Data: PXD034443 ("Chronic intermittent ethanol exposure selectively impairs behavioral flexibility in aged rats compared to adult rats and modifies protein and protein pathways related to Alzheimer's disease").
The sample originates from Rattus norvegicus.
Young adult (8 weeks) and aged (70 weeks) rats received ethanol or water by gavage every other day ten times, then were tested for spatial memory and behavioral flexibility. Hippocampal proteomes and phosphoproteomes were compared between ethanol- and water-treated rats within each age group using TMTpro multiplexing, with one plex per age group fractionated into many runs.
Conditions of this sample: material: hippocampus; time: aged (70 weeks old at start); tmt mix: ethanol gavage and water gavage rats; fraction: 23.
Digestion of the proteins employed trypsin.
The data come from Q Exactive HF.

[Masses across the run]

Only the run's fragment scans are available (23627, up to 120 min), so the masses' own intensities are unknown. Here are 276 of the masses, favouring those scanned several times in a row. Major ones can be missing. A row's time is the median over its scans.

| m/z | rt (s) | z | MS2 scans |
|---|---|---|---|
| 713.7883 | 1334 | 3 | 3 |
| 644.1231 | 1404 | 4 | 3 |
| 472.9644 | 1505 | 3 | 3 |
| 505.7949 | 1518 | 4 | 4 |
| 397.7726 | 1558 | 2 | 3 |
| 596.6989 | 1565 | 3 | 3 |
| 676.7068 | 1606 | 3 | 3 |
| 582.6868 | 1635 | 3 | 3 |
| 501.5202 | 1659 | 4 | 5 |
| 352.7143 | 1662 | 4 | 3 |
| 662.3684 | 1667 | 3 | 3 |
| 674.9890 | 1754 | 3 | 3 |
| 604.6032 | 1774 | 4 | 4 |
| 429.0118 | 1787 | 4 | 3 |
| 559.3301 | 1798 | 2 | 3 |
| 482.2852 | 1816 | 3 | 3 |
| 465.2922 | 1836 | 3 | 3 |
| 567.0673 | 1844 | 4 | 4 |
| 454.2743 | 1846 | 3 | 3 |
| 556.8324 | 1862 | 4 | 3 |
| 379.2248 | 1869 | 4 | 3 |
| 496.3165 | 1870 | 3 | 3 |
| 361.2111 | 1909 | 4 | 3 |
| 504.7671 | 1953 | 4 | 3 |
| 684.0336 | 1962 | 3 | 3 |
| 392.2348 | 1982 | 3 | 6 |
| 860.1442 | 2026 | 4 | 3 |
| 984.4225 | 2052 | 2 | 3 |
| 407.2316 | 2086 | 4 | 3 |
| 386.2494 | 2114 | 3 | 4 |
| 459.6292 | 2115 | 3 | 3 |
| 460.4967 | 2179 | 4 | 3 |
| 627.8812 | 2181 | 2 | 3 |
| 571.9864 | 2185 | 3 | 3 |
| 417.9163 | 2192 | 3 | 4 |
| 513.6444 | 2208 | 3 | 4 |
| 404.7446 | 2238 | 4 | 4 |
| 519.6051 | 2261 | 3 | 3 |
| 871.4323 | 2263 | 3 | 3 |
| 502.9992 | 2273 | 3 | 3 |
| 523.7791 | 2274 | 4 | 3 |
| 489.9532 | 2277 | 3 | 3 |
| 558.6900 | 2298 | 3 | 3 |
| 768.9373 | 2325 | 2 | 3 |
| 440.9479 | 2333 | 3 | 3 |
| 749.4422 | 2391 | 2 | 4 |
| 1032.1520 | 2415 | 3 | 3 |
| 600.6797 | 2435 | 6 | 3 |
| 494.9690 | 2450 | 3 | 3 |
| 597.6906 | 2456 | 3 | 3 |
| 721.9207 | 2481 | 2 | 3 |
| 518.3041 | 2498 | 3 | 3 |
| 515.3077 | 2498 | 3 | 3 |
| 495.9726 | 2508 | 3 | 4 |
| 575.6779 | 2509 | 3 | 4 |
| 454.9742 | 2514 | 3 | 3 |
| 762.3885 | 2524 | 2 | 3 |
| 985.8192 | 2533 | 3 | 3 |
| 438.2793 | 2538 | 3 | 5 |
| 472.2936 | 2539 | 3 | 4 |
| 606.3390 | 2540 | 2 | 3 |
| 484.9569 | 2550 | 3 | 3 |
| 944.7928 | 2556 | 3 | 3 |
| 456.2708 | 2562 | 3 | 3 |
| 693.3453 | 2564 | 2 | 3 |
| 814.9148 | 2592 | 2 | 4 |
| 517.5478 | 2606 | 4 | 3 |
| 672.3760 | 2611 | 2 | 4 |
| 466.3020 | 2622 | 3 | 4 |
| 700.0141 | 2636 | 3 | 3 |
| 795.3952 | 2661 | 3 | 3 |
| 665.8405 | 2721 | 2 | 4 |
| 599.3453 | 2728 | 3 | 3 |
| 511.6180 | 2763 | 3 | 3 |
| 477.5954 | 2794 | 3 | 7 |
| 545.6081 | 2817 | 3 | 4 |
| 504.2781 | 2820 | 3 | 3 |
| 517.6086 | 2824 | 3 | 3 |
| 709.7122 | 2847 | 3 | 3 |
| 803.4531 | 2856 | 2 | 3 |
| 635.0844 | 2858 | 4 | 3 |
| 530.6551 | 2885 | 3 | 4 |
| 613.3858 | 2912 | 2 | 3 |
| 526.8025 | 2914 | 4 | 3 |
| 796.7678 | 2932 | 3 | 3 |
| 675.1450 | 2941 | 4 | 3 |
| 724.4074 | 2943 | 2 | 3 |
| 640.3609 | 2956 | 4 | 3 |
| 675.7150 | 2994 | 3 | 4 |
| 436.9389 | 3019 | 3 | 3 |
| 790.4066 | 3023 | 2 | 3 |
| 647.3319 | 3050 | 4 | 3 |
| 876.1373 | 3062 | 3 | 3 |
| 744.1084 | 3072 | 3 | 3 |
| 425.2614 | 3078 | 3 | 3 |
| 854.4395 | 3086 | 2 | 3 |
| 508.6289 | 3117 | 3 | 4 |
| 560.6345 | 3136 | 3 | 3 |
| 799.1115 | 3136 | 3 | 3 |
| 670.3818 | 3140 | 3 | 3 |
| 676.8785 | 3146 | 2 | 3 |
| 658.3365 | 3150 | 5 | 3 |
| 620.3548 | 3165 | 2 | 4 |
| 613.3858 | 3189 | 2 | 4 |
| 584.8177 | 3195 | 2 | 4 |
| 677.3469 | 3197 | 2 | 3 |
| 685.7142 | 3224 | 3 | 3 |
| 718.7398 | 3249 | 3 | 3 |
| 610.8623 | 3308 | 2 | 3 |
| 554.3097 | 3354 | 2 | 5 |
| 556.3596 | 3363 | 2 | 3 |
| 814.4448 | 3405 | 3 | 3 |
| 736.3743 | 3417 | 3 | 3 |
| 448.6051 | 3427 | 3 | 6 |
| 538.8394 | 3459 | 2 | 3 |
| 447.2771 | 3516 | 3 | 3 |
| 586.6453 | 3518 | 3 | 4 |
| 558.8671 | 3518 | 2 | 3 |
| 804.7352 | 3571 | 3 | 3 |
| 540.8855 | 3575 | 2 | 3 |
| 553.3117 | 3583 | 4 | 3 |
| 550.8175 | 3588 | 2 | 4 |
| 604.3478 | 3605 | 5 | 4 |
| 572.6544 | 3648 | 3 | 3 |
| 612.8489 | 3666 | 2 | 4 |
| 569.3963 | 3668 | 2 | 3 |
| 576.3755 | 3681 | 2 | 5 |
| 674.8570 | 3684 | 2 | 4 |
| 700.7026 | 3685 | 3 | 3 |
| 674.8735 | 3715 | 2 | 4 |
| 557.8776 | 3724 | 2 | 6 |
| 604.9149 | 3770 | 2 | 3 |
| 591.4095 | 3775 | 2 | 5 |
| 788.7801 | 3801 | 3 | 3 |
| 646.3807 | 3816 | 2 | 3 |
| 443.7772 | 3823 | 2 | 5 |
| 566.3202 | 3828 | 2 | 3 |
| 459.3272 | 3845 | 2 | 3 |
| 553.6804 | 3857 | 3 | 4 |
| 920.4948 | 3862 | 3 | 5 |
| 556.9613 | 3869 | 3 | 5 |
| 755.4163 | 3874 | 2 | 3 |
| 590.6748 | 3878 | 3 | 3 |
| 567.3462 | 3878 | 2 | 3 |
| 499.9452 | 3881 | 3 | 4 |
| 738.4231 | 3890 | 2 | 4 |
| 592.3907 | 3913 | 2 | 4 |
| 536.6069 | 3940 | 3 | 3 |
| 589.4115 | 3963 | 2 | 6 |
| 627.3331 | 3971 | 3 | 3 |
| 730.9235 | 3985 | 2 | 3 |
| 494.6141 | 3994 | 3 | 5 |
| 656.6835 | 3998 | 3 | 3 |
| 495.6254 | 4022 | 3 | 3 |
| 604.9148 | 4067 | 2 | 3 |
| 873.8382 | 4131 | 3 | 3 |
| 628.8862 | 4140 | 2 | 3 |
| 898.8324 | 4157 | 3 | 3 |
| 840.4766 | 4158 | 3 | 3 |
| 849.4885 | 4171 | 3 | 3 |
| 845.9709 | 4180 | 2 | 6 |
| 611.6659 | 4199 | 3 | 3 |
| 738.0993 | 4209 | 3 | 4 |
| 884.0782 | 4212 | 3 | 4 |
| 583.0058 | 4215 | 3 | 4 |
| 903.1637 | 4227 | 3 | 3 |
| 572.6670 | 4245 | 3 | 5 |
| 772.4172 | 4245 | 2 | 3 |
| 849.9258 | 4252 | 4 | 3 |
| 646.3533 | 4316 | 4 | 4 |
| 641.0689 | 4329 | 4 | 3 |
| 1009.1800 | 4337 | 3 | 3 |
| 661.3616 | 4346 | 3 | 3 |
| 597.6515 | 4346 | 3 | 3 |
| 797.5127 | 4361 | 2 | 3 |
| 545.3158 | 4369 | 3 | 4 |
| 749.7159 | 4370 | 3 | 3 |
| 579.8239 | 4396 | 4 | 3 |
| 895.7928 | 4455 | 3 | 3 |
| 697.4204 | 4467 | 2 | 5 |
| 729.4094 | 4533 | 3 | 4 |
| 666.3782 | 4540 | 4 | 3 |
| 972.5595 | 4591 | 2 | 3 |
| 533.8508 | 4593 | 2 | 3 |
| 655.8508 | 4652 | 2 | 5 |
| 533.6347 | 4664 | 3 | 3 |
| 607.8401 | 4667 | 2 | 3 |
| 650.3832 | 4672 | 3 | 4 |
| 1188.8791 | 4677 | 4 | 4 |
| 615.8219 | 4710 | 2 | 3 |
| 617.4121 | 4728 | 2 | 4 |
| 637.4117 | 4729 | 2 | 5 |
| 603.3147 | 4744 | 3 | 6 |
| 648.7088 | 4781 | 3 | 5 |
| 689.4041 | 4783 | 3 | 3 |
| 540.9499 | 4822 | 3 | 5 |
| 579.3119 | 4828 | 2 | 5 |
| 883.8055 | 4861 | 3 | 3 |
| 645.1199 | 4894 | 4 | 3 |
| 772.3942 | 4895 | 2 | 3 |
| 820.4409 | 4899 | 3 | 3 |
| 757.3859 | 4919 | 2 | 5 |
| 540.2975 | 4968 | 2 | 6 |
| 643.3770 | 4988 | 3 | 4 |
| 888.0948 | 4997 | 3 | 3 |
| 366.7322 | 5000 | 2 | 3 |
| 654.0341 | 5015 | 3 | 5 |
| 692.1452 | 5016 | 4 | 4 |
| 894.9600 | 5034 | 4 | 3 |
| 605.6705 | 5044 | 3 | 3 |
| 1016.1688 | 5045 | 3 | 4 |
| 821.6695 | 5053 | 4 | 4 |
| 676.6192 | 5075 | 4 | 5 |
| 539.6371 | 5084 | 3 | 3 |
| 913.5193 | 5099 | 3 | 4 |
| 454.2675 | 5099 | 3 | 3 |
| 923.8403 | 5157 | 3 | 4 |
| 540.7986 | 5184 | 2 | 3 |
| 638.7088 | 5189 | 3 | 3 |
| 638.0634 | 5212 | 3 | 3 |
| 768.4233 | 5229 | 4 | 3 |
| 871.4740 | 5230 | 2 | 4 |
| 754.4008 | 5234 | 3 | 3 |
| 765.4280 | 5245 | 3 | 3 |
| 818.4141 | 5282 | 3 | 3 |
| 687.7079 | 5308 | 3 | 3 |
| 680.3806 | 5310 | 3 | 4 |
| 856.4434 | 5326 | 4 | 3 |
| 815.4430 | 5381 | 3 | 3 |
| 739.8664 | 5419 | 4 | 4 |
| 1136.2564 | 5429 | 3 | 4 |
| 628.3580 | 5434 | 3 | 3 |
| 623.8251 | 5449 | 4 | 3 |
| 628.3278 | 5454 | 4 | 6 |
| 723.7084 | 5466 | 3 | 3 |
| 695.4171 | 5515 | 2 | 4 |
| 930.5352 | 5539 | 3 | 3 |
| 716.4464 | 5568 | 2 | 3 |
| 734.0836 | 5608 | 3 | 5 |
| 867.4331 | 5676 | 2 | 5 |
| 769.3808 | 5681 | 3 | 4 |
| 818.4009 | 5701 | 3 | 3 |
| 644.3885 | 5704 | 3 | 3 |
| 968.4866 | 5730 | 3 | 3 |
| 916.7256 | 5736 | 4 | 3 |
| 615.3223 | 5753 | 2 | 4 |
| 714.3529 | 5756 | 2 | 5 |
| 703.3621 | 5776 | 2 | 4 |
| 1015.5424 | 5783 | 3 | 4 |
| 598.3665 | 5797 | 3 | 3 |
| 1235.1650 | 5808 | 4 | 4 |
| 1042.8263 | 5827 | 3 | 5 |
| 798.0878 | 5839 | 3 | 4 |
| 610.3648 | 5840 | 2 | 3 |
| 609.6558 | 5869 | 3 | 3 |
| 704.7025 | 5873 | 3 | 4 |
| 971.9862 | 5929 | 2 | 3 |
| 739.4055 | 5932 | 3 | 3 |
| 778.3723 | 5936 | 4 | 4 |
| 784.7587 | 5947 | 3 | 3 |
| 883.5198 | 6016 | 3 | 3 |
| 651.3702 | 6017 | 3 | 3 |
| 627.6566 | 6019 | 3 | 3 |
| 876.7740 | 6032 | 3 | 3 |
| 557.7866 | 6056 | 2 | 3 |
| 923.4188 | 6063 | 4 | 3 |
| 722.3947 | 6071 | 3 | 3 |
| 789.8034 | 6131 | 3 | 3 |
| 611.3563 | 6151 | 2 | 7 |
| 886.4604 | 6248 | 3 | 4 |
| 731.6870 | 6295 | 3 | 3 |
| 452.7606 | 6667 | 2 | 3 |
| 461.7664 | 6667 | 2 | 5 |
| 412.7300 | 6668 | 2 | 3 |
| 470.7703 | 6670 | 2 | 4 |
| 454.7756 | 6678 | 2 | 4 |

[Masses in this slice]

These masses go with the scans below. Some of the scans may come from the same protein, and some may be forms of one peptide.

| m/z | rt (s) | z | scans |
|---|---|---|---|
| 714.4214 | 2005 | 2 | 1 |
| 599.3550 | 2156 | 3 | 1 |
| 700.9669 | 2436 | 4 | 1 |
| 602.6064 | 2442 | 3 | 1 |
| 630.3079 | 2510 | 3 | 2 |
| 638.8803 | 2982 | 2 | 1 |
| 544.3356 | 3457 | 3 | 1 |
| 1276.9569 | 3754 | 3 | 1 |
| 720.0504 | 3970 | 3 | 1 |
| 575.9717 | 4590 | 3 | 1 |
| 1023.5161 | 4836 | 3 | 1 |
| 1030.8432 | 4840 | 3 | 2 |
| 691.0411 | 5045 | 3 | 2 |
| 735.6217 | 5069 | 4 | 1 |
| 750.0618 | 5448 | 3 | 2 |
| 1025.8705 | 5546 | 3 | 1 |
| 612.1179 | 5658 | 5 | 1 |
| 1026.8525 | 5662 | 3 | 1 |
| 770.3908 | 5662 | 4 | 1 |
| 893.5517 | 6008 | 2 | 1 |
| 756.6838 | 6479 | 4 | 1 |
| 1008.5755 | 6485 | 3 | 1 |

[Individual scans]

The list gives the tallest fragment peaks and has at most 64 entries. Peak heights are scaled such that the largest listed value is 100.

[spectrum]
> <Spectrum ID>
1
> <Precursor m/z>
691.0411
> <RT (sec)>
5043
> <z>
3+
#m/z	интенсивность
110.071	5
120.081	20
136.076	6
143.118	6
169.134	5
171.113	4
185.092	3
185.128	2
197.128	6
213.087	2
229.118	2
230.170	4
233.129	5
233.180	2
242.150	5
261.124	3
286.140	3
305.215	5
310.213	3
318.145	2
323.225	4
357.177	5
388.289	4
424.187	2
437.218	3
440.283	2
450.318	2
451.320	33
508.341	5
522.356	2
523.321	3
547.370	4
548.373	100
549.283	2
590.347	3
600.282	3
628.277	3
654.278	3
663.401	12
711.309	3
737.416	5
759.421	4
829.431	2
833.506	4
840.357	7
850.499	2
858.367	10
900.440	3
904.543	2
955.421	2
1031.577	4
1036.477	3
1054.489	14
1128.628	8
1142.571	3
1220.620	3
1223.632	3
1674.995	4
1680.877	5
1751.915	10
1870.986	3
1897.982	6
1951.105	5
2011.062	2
Potential peptides:
1. FGPYYTEPVIAGLDPK[+304.2071], probability 0.99
Peak identities:
451.320 y1
548.373 y2
663.401 y3
833.506 y5
904.543 y6
628.277 b5
858.367 b7
955.421 b8
1054.489 b9
711.309 b6-H2O
840.357 b7-H2O
1036.477 b9-H2O
600.282 a5
143.118 int(GL-CO)
169.134 int(PV-CO)
171.113 int(GL)
185.092 int(DP-CO)
185.128 int(IA)
197.128 int(PV)
213.087 int(DP)
229.118 int(LD)
233.129 int(PY-CO)
242.150 int(IAG)
261.124 int(PY)
286.140 int(GLD)
310.213 int(PVI)
318.145 int(GPY)
357.177 int(AGLD)
424.187 int(PYY)
654.278 int(PYYTE)
120.081 imm F
136.076 imm Y
305.215 cleaved tag

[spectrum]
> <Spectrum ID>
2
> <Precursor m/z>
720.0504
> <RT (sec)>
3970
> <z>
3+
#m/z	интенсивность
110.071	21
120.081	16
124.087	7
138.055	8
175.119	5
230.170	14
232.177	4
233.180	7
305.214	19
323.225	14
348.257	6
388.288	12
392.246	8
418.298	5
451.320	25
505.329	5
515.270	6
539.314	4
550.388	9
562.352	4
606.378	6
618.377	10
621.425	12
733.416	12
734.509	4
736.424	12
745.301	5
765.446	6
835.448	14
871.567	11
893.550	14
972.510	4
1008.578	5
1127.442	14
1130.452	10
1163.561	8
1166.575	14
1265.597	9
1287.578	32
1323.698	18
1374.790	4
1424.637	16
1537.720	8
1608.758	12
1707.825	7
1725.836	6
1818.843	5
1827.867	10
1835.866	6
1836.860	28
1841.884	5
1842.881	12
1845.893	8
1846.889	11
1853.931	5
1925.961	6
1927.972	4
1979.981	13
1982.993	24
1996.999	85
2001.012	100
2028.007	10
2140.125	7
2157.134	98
Potential peptides:
1. [+304.2071]-SLTNDWEDHLAVK[+304.2071] with a sodium ion in place of a proton (+21.982 Da); the site is not settled, probability 0.90
Peak identities:
451.320 y1
550.388 y2
621.425 y3
734.509 y4
871.567 y5
1008.578 y6
1323.698 y8
392.246 b1
505.329 b2
606.378 b3
835.448 b5
1287.578 b8
1424.637 b9
1537.720 b10
1608.758 b11
1707.825 b12
110.071 imm H
305.214 cleaved tag

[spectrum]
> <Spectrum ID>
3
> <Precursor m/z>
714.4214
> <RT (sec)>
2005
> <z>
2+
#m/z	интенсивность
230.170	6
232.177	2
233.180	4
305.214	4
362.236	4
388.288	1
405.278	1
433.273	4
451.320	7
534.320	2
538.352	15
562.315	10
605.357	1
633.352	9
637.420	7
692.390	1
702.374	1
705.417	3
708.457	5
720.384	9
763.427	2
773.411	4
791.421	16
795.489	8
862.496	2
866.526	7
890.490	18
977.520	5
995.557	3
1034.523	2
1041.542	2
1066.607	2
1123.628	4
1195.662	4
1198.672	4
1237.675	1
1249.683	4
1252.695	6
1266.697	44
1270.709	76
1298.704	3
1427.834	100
Potential peptides:
1. [+304.2071]-GAEASAVSK[+304.2071], probability 0.99
Peak identities:
451.320 y1
538.352 y2
637.420 y3
708.457 y4
795.489 y5
866.526 y6
1066.607 y8
362.236 b1
433.273 b2
562.315 b3
633.352 b4
720.384 b5
791.421 b6
890.490 b7
977.520 b8
702.374 b5-H2O
773.411 b6-H2O
405.278 a2
534.320 a3
605.357 a4
692.390 a5
763.427 a6
862.496 a7
705.417 p-H2O^2+
1427.834 p
305.214 cleaved tag

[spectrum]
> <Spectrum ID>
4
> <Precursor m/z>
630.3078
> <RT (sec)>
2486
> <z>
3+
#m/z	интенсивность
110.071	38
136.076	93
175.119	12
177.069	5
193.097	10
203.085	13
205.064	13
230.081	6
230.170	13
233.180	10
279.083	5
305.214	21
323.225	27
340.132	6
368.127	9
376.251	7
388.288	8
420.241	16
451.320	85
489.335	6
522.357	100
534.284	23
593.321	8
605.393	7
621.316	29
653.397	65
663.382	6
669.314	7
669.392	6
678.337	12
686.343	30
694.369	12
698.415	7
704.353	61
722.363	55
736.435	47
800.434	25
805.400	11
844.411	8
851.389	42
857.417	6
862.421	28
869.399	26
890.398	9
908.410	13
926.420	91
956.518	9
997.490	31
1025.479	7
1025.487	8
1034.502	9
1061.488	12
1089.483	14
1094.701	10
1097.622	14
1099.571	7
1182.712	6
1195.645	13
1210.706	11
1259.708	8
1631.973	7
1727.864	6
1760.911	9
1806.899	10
Potential peptides:
1. [+304.2071]-DNSTM[+15.9949]GYM[+15.9949]MAK[+304.2071], probability 0.70
2. [+304.2071]-DNSTM[+15.9949]GYMM[+15.9949]AK[+304.2071], probability 0.30
The doubt is over which residue is modified.
Peak identities (best match):
451.320 y1
522.357 y2
653.397 y3
800.434 y4
420.241 b1
534.284 b2
621.316 b3
722.363 b4
869.399 b5
926.420 b6
1089.483 b7
736.435 y4-CH4SO
956.518 y6-CH4SO
669.314 y9-H2O^2+
704.353 b4-H2O
805.400 b5-CH4SO
851.389 b5-H2O
862.421 b6-CH4SO
908.410 b6-H2O
1025.487 b7-CH4SO
593.321 a3
694.369 a4
1061.488 a7
177.069 int(M[+15.9949]G-CO)
203.085 int(MA)
205.064 int(M[+15.9949]G)
279.083 int(M[+15.9949]M)
368.127 int(M[+15.9949]GY)
136.076 imm Y
305.214 cleaved tag

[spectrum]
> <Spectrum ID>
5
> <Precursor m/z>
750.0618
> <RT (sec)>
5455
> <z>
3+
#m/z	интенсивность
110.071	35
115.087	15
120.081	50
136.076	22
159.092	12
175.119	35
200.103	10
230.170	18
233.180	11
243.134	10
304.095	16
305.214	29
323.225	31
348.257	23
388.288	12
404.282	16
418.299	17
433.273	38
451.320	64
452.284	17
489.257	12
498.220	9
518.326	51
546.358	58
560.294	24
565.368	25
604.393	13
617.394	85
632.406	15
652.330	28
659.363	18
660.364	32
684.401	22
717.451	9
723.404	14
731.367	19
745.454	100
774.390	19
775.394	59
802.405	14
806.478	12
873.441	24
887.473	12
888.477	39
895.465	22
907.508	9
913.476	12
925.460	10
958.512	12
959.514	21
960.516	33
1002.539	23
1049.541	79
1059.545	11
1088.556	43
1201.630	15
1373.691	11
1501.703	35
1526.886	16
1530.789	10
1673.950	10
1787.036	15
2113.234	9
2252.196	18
Potential peptides:
1. [+304.2071]-QLAQMGDLEAIDVAQWR, probability 0.99
Peak identities:
175.119 y1
489.257 y3
560.294 y4
659.363 y5
774.390 y6
887.473 y7
958.512 y8
433.273 b1
546.358 b2
617.394 b3
745.454 b4
304.095 int(MGD)
159.092 imm W
305.214 cleaved tag

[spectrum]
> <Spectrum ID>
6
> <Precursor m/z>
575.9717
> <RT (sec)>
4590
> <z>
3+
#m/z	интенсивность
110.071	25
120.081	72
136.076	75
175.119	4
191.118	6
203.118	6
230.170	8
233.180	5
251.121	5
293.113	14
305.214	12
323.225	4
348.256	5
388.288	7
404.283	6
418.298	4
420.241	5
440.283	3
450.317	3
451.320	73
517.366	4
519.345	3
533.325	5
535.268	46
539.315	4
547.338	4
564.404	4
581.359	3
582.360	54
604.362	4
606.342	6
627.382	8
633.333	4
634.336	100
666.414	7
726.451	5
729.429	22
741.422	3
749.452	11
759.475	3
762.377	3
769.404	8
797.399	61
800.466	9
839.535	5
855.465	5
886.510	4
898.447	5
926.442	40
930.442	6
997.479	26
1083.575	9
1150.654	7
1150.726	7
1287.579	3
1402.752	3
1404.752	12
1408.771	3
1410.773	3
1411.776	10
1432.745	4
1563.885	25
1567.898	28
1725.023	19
Potential peptides:
1. [+304.2071]-DDVYEAFMK[+304.2071], probability 0.99
Peak identities:
451.320 y1
582.360 y2
729.429 y3
800.466 y4
420.241 b1
535.268 b2
634.336 b3
797.399 b4
926.442 b5
997.479 b6
606.342 a3
769.404 a4
898.447 a5
293.113 int(YE)
120.081 imm F
136.076 imm Y
305.214 cleaved tag

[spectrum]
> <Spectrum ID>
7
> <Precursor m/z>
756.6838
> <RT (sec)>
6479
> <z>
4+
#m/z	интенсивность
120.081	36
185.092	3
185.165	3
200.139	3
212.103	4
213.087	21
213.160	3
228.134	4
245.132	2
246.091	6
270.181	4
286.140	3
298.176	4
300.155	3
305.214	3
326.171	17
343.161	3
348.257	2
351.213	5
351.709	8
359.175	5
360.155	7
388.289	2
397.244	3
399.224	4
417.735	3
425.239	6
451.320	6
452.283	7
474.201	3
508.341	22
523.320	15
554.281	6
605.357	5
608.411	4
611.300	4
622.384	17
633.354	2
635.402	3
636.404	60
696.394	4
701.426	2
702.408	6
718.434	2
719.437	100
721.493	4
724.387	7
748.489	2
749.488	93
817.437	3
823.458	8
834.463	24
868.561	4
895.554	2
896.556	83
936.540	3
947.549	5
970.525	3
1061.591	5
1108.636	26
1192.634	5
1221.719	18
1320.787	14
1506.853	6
Potential peptides:
1. [+304.2071]-FALIFPDLVEGLVLMNIDPNGK[+304.2071], probability 0.99
Peak identities:
451.320 y1
508.341 y2
622.384 y3
719.437 y4
834.463 y5
417.735 y5^2+
947.549 y6
1061.591 y7
1192.634 y8
452.283 b1
523.320 b2
636.404 b3
749.488 b4
896.556 b5
1108.636 b7
1221.719 b8
1320.787 b9
1506.853 b11
605.357 y3-NH3
701.426 y4-H2O
702.408 y4-NH3
351.709 y4-NH3^2+
817.437 y5-NH3
608.411 a3
721.493 a4
868.561 a5
185.092 int(PD-CO)
185.165 int(LV-CO)
200.139 int(NI-CO)
212.103 int(PN)
213.087 int(PD)
213.160 int(LV)
228.134 int(NI)
245.132 int(LM)
246.091 int(MN)
270.181 int(GLV)
286.140 int(VEG)
300.155 int(EGL)
326.171 int(PDL)
343.161 int(NID)
359.175 int(LMN)
360.155 int(FPD)
399.224 int(LVEG)
425.239 int(PDLV)
474.201 int(MNID)
554.281 int(PDLVE)
611.300 int(PDLVEG)
120.081 imm F
305.214 cleaved tag

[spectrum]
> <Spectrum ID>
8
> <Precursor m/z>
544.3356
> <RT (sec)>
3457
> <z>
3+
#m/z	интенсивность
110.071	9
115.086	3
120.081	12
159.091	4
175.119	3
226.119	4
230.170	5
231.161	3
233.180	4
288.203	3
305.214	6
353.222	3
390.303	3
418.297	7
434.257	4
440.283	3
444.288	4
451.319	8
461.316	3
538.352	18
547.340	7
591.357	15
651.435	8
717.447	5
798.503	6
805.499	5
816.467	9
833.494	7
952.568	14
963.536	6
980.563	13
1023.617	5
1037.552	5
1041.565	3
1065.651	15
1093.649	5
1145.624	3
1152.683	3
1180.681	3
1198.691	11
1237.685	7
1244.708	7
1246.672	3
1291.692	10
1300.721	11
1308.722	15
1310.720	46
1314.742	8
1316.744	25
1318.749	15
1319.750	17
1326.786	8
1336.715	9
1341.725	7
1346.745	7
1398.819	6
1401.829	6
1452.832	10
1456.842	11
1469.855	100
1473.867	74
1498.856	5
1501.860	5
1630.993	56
Potential peptides:
1. [+304.2071]-RFPQFISK[+304.2071], probability 0.99
Peak identities:
451.319 y1
538.352 y2
651.435 y3
798.503 y4
1023.617 y6
461.316 b1
231.161 b1^2+
353.222 b3^2+
833.494 b4
980.563 b5
1093.649 b6
1180.681 b7
591.357 b2-NH3
816.467 b4-NH3
963.536 b5-NH3
805.499 a4
952.568 a5
1065.651 a6
1152.683 a7
1630.993 p
120.081 imm F
305.214 cleaved tag

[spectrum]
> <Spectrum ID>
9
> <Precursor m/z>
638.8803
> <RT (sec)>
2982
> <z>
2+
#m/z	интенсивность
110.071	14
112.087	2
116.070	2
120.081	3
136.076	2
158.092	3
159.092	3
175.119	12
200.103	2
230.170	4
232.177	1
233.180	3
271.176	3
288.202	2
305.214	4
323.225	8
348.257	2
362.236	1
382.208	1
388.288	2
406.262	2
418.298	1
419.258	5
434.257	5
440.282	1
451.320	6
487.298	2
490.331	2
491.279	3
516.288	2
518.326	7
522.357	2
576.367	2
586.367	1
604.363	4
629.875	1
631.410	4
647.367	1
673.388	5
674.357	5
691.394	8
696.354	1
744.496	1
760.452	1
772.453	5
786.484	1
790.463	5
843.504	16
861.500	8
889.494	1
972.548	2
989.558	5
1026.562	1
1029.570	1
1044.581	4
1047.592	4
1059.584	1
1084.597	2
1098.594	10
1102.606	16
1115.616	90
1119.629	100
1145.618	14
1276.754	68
Potential peptides:
1. [+304.2071]-EGISVAQIR, probability 0.99
Peak identities:
175.119 y1
288.202 y2
487.298 y4
586.367 y5
786.484 y7
843.504 y8
434.257 b1
491.279 b2
604.363 b3
691.394 b4
790.463 b5
861.500 b6
989.558 b7
158.092 y1-NH3
271.176 y2-NH3
772.453 b5-H2O
406.262 a1
576.367 a3
629.875 p-H2O^2+
1276.754 p
112.087 imm R-NH3
305.214 cleaved tag

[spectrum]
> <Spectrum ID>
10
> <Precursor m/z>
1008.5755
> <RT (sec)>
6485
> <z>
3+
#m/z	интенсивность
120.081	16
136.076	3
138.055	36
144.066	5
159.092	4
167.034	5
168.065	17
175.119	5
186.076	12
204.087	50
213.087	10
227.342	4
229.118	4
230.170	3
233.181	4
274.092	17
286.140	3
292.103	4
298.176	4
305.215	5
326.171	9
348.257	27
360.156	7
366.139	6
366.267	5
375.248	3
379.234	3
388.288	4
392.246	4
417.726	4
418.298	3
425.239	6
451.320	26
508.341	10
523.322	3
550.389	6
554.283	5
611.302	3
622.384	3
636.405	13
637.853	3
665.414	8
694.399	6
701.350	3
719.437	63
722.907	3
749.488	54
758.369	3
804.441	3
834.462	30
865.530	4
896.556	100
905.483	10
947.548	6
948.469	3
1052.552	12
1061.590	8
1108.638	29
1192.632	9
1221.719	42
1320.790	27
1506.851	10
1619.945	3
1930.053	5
Same neutral mass as scan 7, in a different charge state and at about the same time. Shared peaks include scan 7's y1, y2, y3, y4, y5, y6, y7 and y8.
Potential peptides:
1. [+304.2071]-FALIFPDLVEGLVLMNIDPNGK[+304.2071], probability 0.99
Peak identities:
451.320 y1
508.341 y2
622.384 y3
719.437 y4
834.462 y5
947.548 y6
1061.590 y7
1192.632 y8
523.322 b2
636.405 b3
749.488 b4
896.556 b5
1108.638 b7
1221.719 b8
1320.790 b9
1506.851 b11
1619.945 b12
213.087 int(PD)
229.118 int(DL)
286.140 int(VEG)
326.171 int(PDL)
360.156 int(FPD)
425.239 int(PDLV)
554.283 int(PDLVE)
611.302 int(PDLVEG)
120.081 imm F
305.215 cleaved tag

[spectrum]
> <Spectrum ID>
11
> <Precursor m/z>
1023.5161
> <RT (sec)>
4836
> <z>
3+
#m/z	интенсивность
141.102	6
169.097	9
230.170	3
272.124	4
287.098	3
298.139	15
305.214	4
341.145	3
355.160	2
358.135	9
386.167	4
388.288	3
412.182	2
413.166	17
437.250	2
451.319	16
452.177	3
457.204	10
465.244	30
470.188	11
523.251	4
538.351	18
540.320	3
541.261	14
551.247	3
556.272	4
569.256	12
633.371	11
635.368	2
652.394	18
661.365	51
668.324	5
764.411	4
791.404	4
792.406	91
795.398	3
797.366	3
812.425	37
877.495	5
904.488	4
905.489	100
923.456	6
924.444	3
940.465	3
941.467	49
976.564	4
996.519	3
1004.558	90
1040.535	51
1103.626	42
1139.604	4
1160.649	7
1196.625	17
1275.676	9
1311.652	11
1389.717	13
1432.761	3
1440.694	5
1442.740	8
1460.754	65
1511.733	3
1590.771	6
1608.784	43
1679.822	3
Potential peptides:
1. [+304.2071]-C[+57.0215]PVMLVVGDNAPAEDGVVEC[+57.0215]NSK[+304.2071], probability 0.99
Peak identities:
451.319 y1
538.351 y2
652.394 y3
812.425 y4
941.467 y5
1040.535 y6
1139.604 y7
1196.625 y8
1311.652 y9
1440.694 y10
1511.733 y11
1608.784 y12
1679.822 y13
465.244 b1
661.365 b3
792.406 b4
905.489 b5
1004.558 b6
1103.626 b7
1160.649 b8
1275.676 b9
1389.717 b10
1460.754 b11
635.368 y3-NH3
795.398 y4-NH3
923.456 y5-H2O
924.444 y5-NH3
1590.771 y12-H2O
1442.740 b11-H2O
437.250 a1
633.371 a3
764.411 a4
877.495 a5
976.564 a6
1432.761 a11
141.102 int(AP-CO)
169.097 int(AP)
272.124 int(VGD)
287.098 int(GDN)
298.139 int(PAE)
358.135 int(GDNA)
386.167 int(VGDN)
413.166 int(PAED)
470.188 int(PAEDG)
540.320 int(PVMLV)
569.256 int(PAEDGV)
305.214 cleaved tag

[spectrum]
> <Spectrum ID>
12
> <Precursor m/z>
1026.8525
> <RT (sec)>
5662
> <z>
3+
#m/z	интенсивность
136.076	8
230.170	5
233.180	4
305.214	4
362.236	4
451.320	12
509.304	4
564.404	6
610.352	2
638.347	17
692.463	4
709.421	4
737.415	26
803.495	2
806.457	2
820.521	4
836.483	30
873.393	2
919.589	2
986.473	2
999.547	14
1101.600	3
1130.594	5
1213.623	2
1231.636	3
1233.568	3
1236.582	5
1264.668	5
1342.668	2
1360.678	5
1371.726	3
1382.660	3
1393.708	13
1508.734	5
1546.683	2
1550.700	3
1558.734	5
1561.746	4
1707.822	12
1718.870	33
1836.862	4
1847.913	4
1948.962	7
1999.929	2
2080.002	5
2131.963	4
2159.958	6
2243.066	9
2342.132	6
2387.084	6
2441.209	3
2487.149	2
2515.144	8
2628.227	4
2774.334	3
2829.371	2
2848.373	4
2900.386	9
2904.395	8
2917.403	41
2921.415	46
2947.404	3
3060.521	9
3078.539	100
Potential peptides:
1. [+304.2071]-GFEVVYMTEPIDEYC[+57.0215]VQQLK[+304.2071] + a sodium ion in place of a proton (+21.982 Da) (site open), probability 0.90
Peak identities:
451.320 y1
564.404 y2
692.463 y3
820.521 y4
919.589 y5
1393.708 y8
1508.734 y9
1718.870 y11
1847.913 y12
1948.962 y13
2080.002 y14
2243.066 y15
2342.132 y16
2441.209 y17
362.236 b1
509.304 b2
638.347 b3
737.415 b4
836.483 b5
999.547 b6
1130.594 b7
1231.636 b8
1360.678 b9
1836.862 b13
1999.929 b14
2159.958 b15
2387.084 b17
2515.144 b18
2628.227 b19
803.495 y4-NH3
1213.623 b8-H2O
1342.668 b9-H2O
610.352 a3
709.421 a4
2131.963 a15
2487.149 a18
3078.539 p
136.076 imm Y
305.214 cleaved tag

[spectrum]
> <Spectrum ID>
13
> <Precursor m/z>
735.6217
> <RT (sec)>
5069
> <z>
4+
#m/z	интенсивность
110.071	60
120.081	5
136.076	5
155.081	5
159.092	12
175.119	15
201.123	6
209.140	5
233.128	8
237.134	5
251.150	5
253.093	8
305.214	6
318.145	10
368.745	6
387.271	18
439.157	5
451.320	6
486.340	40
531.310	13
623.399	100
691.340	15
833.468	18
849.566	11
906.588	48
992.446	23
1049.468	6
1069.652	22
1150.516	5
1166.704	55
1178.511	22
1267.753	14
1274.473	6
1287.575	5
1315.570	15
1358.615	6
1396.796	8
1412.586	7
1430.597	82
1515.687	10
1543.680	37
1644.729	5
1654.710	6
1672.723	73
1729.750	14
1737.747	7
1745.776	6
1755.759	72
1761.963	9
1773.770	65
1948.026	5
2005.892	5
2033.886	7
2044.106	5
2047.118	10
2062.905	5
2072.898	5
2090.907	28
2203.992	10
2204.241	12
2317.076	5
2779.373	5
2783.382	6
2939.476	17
Potential peptides:
1. [+304.2071]-PEC[+57.0215]WDGEHDIETPYGLLHVVIR, probability 0.99
Peak identities:
175.119 y1
387.271 y3
486.340 y4
623.399 y5
368.745 y6^2+
849.566 y7
906.588 y8
1069.652 y9
1166.704 y10
1267.753 y11
1396.796 y12
1761.963 y15
1948.026 y17
531.310 b2
691.340 b3
992.446 b5
1049.468 b6
1178.511 b7
1315.570 b8
1430.597 b9
1543.680 b10
1672.723 b11
1773.770 b12
2033.886 b14
2090.907 b15
2203.992 b16
2317.076 b17
1412.586 b9-H2O
1654.710 b11-H2O
1755.759 b12-H2O
2072.898 b15-H2O
1150.516 a7
1287.575 a8
1515.687 a10
1644.729 a11
1745.776 a12
2005.892 a14
2062.905 a15
2939.476 p
209.140 int(HV-CO)
237.134 int(HV)
251.150 int(LH)
253.093 int(HD)
318.145 int(PYG)
439.157 int(DGEH)
110.071 imm H
136.076 imm Y
159.092 imm W
305.214 cleaved tag

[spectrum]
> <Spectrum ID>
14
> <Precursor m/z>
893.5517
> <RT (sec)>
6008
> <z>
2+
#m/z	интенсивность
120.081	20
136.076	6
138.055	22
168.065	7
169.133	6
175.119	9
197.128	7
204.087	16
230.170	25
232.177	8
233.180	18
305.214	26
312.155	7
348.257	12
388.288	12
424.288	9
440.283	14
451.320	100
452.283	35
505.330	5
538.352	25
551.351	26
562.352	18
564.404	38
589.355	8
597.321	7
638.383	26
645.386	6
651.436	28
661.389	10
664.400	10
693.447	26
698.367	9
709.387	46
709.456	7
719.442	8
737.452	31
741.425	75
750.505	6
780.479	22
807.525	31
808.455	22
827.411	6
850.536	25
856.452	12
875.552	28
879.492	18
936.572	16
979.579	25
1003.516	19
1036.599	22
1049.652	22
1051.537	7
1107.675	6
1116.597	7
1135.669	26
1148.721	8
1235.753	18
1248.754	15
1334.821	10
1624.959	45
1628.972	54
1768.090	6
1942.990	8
Potential peptides:
1. [+304.2071]-FVSVLEGVLSK[+304.2071], probability 0.99
Peak identities:
451.320 y1
538.352 y2
651.436 y3
750.505 y4
807.525 y5
936.572 y6
1049.652 y7
1148.721 y8
1235.753 y9
1334.821 y10
452.283 b1
551.351 b2
638.383 b3
737.452 b4
850.536 b5
979.579 b6
1036.599 b7
1135.669 b8
1248.754 b9
719.442 b4-H2O
424.288 a1
709.456 a4
1107.675 a8
120.081 imm F
305.214 cleaved tag

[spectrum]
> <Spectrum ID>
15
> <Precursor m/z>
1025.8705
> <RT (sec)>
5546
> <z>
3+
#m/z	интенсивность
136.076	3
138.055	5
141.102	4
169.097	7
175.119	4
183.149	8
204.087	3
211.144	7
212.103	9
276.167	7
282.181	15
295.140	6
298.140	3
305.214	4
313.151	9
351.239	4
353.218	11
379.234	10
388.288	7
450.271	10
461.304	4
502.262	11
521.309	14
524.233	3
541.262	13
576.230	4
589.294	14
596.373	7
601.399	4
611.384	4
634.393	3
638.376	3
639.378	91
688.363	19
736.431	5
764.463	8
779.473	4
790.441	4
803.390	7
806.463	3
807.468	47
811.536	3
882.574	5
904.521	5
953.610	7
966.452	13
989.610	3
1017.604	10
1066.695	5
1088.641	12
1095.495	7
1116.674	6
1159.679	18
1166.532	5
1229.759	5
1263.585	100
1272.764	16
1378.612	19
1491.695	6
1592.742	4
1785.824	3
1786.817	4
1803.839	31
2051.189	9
Potential peptides: none found

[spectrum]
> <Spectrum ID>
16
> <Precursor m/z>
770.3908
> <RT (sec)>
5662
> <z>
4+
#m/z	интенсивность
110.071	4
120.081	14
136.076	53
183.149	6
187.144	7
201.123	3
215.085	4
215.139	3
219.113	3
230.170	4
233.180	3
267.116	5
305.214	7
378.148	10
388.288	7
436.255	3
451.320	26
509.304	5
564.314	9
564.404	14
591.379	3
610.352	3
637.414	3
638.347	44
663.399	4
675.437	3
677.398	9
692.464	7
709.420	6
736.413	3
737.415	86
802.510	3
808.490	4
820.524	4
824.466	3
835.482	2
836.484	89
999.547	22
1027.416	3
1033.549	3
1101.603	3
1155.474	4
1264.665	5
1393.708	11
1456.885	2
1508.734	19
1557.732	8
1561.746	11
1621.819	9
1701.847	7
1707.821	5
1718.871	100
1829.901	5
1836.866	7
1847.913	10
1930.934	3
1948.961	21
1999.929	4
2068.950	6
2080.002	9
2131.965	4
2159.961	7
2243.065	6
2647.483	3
Same neutral mass as scan 12, in a different charge state and at about the same time. A modification may sit on another residue here, which would move the fragments between the two sites. The peaks in common include that scan's y3, y4, y9, y11, y12, y13, y14 and y15.
Potential peptides:
1. [+304.2071]-GFEVVYMTEPIDEYC[+57.0215]VQQLK[+304.2071] plus a sodium ion in place of a proton (+21.982 Da), site not determined, probability 0.90
Peak identities:
451.320 y1
564.404 y2
692.464 y3
820.524 y4
1508.734 y9
1621.819 y10
1718.871 y11
1847.913 y12
1948.961 y13
2080.002 y14
2243.065 y15
509.304 b2
638.347 b3
737.415 b4
836.484 b5
999.547 b6
1707.821 b12
1836.866 b13
1999.929 b14
2159.961 b15
675.437 y3-NH3
802.510 y4-H2O
1701.847 y11-NH3
1829.901 y12-H2O
1930.934 y13-H2O
610.352 a3
709.420 a4
808.490 a5
2131.965 a15
120.081 imm F
136.076 imm Y
305.214 cleaved tag

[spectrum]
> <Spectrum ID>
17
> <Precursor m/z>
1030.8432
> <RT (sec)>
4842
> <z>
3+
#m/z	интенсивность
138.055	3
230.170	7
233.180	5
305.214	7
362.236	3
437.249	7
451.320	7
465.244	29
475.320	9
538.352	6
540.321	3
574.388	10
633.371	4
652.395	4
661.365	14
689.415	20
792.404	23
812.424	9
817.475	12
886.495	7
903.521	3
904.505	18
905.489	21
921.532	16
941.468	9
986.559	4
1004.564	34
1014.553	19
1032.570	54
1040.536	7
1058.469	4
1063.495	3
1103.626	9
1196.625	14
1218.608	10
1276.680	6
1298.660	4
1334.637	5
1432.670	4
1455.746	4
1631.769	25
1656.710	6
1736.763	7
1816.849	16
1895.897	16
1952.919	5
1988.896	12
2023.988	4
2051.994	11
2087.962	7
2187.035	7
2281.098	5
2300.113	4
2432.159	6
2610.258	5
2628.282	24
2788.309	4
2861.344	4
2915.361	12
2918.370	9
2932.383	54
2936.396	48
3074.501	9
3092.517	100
Against scan 11, the neutral mass is about 21.98 Da heavier. Recurring here: that scan's b7, y1, y2, y3, y4, y5, y6 and y8.
Potential peptides:
1. [+304.2071]-C[+57.0215]PVMLVVGDNAPAEDGVVEC[+57.0215]NSK[+304.2071] + a sodium ion in place of a proton (+21.982 Da) (site open), probability 0.90
Peak identities:
451.320 y1
538.352 y2
652.395 y3
812.424 y4
941.468 y5
1040.536 y6
1196.625 y8
465.244 b1
661.365 b3
792.404 b4
905.489 b5
1004.564 b6
1103.626 b7
2281.098 y19-H2O
437.249 a1
633.371 a3
540.321 int(PVMLV)
305.214 cleaved tag

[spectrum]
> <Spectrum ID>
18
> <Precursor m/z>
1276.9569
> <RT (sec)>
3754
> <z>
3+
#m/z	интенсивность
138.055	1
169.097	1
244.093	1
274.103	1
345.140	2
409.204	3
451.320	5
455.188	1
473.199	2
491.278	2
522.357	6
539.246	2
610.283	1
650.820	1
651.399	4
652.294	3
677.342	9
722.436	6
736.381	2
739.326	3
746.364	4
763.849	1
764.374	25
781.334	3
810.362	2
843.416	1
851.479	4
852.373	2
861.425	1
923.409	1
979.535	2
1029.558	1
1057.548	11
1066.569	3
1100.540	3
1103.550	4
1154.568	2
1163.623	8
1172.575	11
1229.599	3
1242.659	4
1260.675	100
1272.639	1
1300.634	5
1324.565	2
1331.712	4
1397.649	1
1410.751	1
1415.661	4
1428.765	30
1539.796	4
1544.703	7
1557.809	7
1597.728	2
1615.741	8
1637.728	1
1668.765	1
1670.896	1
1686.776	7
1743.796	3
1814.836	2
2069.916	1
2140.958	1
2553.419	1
Potential peptides:
1. [+304.2071]-GEGESPPVN[+0.9840]GADEAAGATGDAIEPAPPSQEAEAK[+304.2071], probability 0.99
Peak identities:
451.320 y1
522.357 y2
651.399 y3
722.436 y4
851.479 y5
979.535 y6
1066.569 y7
1163.623 y8
1260.675 y9
1331.712 y10
1428.765 y11
1557.809 y12
1670.896 y13
491.278 b2
677.342 b4
764.374 b5
861.425 b6
1057.548 b8
1172.575 b9
1229.599 b10
1300.634 b11
1415.661 b12
1544.703 b13
1615.741 b14
1686.776 b15
1743.796 b16
1814.836 b17
1242.659 y9-H2O
1410.751 y11-H2O
1539.796 y12-H2O
746.364 b5-H2O
843.416 b6-H2O
1154.568 b9-H2O
1397.649 b12-H2O
1597.728 b14-H2O
1668.765 b15-H2O
2069.916 b20-H2O
2140.958 b21-H2O
736.381 a5
1029.558 a8
1272.639 a11
169.097 int(PA)
244.093 int(N[+0.9840]GA)
274.103 int(GES)
345.140 int(SQE)
539.246 int(PPSQE)
610.283 int(PPSQEA)

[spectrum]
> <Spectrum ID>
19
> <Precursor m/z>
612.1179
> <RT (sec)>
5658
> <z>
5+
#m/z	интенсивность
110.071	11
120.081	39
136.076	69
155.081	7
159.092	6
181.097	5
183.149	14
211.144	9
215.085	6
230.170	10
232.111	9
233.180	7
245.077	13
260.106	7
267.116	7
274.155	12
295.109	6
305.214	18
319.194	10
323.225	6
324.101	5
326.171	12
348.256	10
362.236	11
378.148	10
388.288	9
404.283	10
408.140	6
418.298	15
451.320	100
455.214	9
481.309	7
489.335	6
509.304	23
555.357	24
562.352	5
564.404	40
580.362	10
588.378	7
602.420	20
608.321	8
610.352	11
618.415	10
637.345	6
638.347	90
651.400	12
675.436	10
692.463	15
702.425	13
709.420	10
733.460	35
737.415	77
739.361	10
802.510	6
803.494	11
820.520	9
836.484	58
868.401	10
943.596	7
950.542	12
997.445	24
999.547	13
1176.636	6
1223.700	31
Compared with scan 16, this peptide measures about 21.98 Da lighter. Shared peaks include scan 16's b3, b4, b5, b6, y1, y2, y3 and y4.
Potential peptides:
1. [+304.2071]-GFEVVYMTEPIDEYC[+57.0215]VQQLK[+304.2071], probability 0.99
Peak identities:
451.320 y1
564.404 y2
692.463 y3
820.520 y4
362.236 b1
509.304 b2
638.347 b3
737.415 b4
836.484 b5
999.547 b6
675.436 y3-NH3
802.510 y4-H2O
803.494 y4-NH3
481.309 a2
610.352 a3
709.420 a4
183.149 int(PI-CO)
211.144 int(PI)
232.111 int(C[+57.0215]V-CO)
245.077 int(DE)
260.106 int(C[+57.0215]V)
267.116 int(YM-CO)
295.109 int(YM)
324.101 int(YC[+57.0215])
326.171 int(PID)
408.140 int(DEY)
455.214 int(EPID)
120.081 imm F
136.076 imm Y
305.214 cleaved tag

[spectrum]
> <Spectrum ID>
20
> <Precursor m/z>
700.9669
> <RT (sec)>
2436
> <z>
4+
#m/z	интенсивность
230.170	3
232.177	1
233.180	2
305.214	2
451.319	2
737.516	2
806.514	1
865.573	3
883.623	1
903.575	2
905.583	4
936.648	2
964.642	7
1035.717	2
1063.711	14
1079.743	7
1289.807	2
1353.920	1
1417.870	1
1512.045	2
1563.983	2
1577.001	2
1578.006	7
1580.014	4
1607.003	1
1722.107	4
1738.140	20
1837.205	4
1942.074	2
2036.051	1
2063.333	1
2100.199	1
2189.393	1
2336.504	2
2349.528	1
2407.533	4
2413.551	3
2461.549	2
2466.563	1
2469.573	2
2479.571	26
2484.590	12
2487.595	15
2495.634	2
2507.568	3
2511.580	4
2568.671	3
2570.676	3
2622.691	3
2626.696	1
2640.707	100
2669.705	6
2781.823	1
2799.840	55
Potential peptides:
1. [+304.2071]-K[+304.2071]QVVPEK[+304.2071]PVK[+304.2071]K[+304.2071], probability 0.99
Peak identities:
451.319 y1
883.623 y2
1079.743 y4
1512.045 y5
1738.140 y7
1837.205 y8
737.516 b1
865.573 b2
964.642 b3
1063.711 b4
1289.807 b6
1722.107 b7
936.648 a3
1035.717 a4
305.214 cleaved tag

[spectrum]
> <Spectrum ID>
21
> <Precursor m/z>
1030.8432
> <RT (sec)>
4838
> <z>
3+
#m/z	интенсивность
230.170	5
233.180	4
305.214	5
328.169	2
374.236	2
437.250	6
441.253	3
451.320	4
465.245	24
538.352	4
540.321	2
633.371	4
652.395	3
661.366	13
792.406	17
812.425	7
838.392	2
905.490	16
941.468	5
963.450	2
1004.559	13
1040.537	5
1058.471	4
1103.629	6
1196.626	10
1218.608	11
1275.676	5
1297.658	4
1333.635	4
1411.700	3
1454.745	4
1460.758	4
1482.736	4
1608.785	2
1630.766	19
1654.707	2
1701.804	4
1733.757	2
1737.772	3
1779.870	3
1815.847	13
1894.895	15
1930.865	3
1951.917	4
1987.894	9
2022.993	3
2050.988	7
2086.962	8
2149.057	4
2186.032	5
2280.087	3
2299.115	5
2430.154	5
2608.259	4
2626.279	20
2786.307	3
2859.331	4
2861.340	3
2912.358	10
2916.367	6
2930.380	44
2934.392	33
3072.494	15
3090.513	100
Same precursor as scan 17 and at about the same time. A modification may sit on another residue here, which would move the fragments between the two sites. Shared peaks include that scan's b7, y1, y2, y3, y4, y5, y6 and y8.
Potential peptides:
1. [+304.2071]-C[+57.0215]PVMLVVGDNAPAEDGVVEC[+57.0215]NSK[+304.2071] and a sodium ion in place of a proton (+21.982 Da), position not fixed by the fragments, probability 0.90
Peak identities:
451.320 y1
538.352 y2
652.395 y3
812.425 y4
941.468 y5
1040.537 y6
1196.626 y8
1630.766 y12
1701.804 y13
1815.847 y14
1930.865 y15
1987.894 y16
2086.962 y17
2186.032 y18
2299.115 y19
2430.154 y20
2626.279 y22
465.245 b1
661.366 b3
792.406 b4
905.490 b5
1004.559 b6
1103.629 b7
1275.676 b9
1460.758 b11
1779.870 b14
1894.895 b15
1951.917 b16
2050.988 b17
2608.259 y22-H2O
437.250 a1
633.371 a3
2022.993 a17
3090.513 p
328.169 int(PVM)
441.253 int(PVML)
540.321 int(PVMLV)
305.214 cleaved tag

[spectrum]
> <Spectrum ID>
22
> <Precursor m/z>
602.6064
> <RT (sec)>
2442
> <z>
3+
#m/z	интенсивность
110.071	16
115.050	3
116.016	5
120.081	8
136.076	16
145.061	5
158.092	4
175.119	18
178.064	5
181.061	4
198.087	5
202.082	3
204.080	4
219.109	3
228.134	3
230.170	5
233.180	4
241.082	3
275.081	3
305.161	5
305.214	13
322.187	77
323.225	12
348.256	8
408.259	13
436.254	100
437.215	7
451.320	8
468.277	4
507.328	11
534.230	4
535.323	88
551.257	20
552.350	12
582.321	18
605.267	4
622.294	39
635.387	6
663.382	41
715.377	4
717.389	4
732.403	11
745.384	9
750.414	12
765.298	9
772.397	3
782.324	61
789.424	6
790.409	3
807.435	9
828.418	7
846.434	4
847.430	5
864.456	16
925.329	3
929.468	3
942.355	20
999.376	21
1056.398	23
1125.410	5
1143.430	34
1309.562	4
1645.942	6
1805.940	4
Potential peptides:
1. [+304.2071]-MVQSGGC[+57.0215]C[+57.0215]ANDFR, probability 0.99
Peak identities:
175.119 y1
322.187 y2
437.215 y3
219.109 y3^2+
551.257 y4
622.294 y5
782.324 y6
942.355 y7
999.376 y8
1056.398 y9
1143.430 y10
436.254 b1
535.323 b2
663.382 b3
750.414 b4
807.435 b5
864.456 b6
158.092 y1-NH3
305.161 y2-NH3
534.230 y4-NH3
605.267 y5-NH3
765.298 y6-NH3
925.329 y7-NH3
1125.410 y10-H2O
732.403 b4-H2O
789.424 b5-H2O
790.409 b5-NH3
847.430 b6-NH3
408.259 a1
507.328 a2
635.387 a3
115.050 int(GG)
145.061 int(SG)
202.082 int(SGG)
228.134 int(VQ)
275.081 int(GGC[+57.0215])
120.081 imm F
305.214 cleaved tag

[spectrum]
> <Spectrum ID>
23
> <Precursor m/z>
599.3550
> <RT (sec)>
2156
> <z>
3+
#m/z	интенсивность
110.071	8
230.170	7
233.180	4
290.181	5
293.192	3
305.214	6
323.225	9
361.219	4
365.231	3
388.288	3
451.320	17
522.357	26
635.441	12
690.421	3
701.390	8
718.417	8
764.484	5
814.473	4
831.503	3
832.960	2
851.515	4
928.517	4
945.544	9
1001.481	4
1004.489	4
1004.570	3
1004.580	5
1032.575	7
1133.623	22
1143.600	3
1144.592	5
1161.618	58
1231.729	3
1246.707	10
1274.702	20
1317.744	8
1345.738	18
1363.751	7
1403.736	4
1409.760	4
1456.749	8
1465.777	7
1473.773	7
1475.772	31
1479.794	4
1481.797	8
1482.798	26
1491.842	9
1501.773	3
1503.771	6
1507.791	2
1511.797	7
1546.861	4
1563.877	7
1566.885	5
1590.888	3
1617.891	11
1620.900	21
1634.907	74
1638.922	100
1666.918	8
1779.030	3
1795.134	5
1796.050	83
Potential peptides:
1. [+304.2071]-RQELNSEIAK[+304.2071], probability 0.99
Peak identities:
451.320 y1
522.357 y2
635.441 y3
764.484 y4
851.515 y5
718.417 b3
831.503 b4
945.544 b5
1032.575 b6
1161.618 b7
1274.702 b8
1345.738 b9
1317.744 y9-H2O
701.390 b3-NH3
814.473 b4-NH3
928.517 b5-NH3
1143.600 b7-H2O
1144.592 b7-NH3
690.421 a3
1004.580 a6
1133.623 a7
1246.707 a8
1796.050 p
305.214 cleaved tag

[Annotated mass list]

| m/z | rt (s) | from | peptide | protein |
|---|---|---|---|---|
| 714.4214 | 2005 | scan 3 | [+304.2071]-GAEASAVSK[+304.2071] | Marcksl1 |
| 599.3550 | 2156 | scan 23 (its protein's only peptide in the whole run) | [+304.2071]-RQELNSEIAK[+304.2071] | Extl3 (rests on one peptide) |
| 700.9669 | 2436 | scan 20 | [+304.2071]-K[+304.2071]QVVPEK[+304.2071]PVK[+304.2071]K[+304.2071] | Sub1 |
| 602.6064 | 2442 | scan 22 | [+304.2071]-MVQSGGC[+57.0215]C[+57.0215]ANDFR | Cadps2 |
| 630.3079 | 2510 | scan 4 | [+304.2071]-DNSTM[+15.9949]GYM[+15.9949]MAK[+304.2071] (site uncertain) | Hsp90ab1 |
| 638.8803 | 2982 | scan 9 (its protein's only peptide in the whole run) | [+304.2071]-EGISVAQIR | Mterf2 (rests on one peptide) |
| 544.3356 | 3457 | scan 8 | [+304.2071]-RFPQFISK[+304.2071] | Cadps2 |
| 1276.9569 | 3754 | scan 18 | [+304.2071]-GEGESPPVN[+0.9840]GADEAAGATGDAIEPAPPSQEAEAK[+304.2071] | Marcksl1 |
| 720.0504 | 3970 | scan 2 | [+304.2071]-SLTNDWEDHLAVK[+304.2071] + a sodium ion in place of a proton (+21.982 Da) (site open) | Hsp90ab1 |
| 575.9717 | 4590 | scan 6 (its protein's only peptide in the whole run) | [+304.2071]-DDVYEAFMK[+304.2071] | Wbp11 (rests on one peptide) |
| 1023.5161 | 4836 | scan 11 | [+304.2071]-C[+57.0215]PVMLVVGDNAPAEDGVVEC[+57.0215]NSK[+304.2071] | Ndrg4 (or a close relative) |
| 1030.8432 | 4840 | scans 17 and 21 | [+304.2071]-C[+57.0215]PVMLVVGDNAPAEDGVVEC[+57.0215]NSK[+304.2071] with a sodium ion in place of a proton (+21.982 Da) (unlocalised) | Ndrg4 (or a close relative) |
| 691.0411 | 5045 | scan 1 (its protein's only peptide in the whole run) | FGPYYTEPVIAGLDPK[+304.2071] | Psmb3 (rests on one peptide) |
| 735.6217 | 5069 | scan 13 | [+304.2071]-PEC[+57.0215]WDGEHDIETPYGLLHVVIR | Ndrg4 (or a close relative) |
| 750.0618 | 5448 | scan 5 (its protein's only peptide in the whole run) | [+304.2071]-QLAQMGDLEAIDVAQWR | Adprh (rests on one peptide) |
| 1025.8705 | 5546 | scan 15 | unknown | - |
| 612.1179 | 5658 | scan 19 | [+304.2071]-GFEVVYMTEPIDEYC[+57.0215]VQQLK[+304.2071] | Hsp90ab1 |
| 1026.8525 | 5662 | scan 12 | [+304.2071]-GFEVVYMTEPIDEYC[+57.0215]VQQLK[+304.2071] + a sodium ion in place of a proton (+21.982 Da) (site open) | Hsp90ab1 |
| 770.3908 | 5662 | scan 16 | [+304.2071]-GFEVVYMTEPIDEYC[+57.0215]VQQLK[+304.2071] with a sodium ion in place of a proton (+21.982 Da) (unlocalised) | Hsp90ab1 |
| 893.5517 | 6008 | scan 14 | [+304.2071]-FVSVLEGVLSK[+304.2071] | Cadps2 |
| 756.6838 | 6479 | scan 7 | [+304.2071]-FALIFPDLVEGLVLMNIDPNGK[+304.2071] | Ndrg4 (or a close relative) |
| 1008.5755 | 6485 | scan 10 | [+304.2071]-FALIFPDLVEGLVLMNIDPNGK[+304.2071] | Ndrg4 (or a close relative) |

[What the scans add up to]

- Scans 2, 4, 12, 16 and 19: 3 peptides of Heat shock protein HSP 90-beta (Hsp90ab1, P34058). These scans cover residues 307-319, 507-526 and 613-623 of its 724 residues.
- Scans 3 and 18: 2 peptides of MARCKS-related protein (Marcksl1, Q9EPH2). These scans cover residues 44-77 and 158-166 of its 199 residues.
- Scans 7, 10, 11, 13, 17 and 21: 3 peptides of Isoform 4 of Protein NDRG4 (Ndrg4, Q9Z2L9-4). These scans cover residues 2-23, 123-144 and 227-249 of its 339 residues. Each could also come from a close relative.
- Scans 8, 14 and 22: 3 peptides of Calcium dependent secretion activator 2 (Cadps2, A0A8I6GDI0). These scans cover residues 165-177, 295-302 and 1141-1151 of its 1307 residues.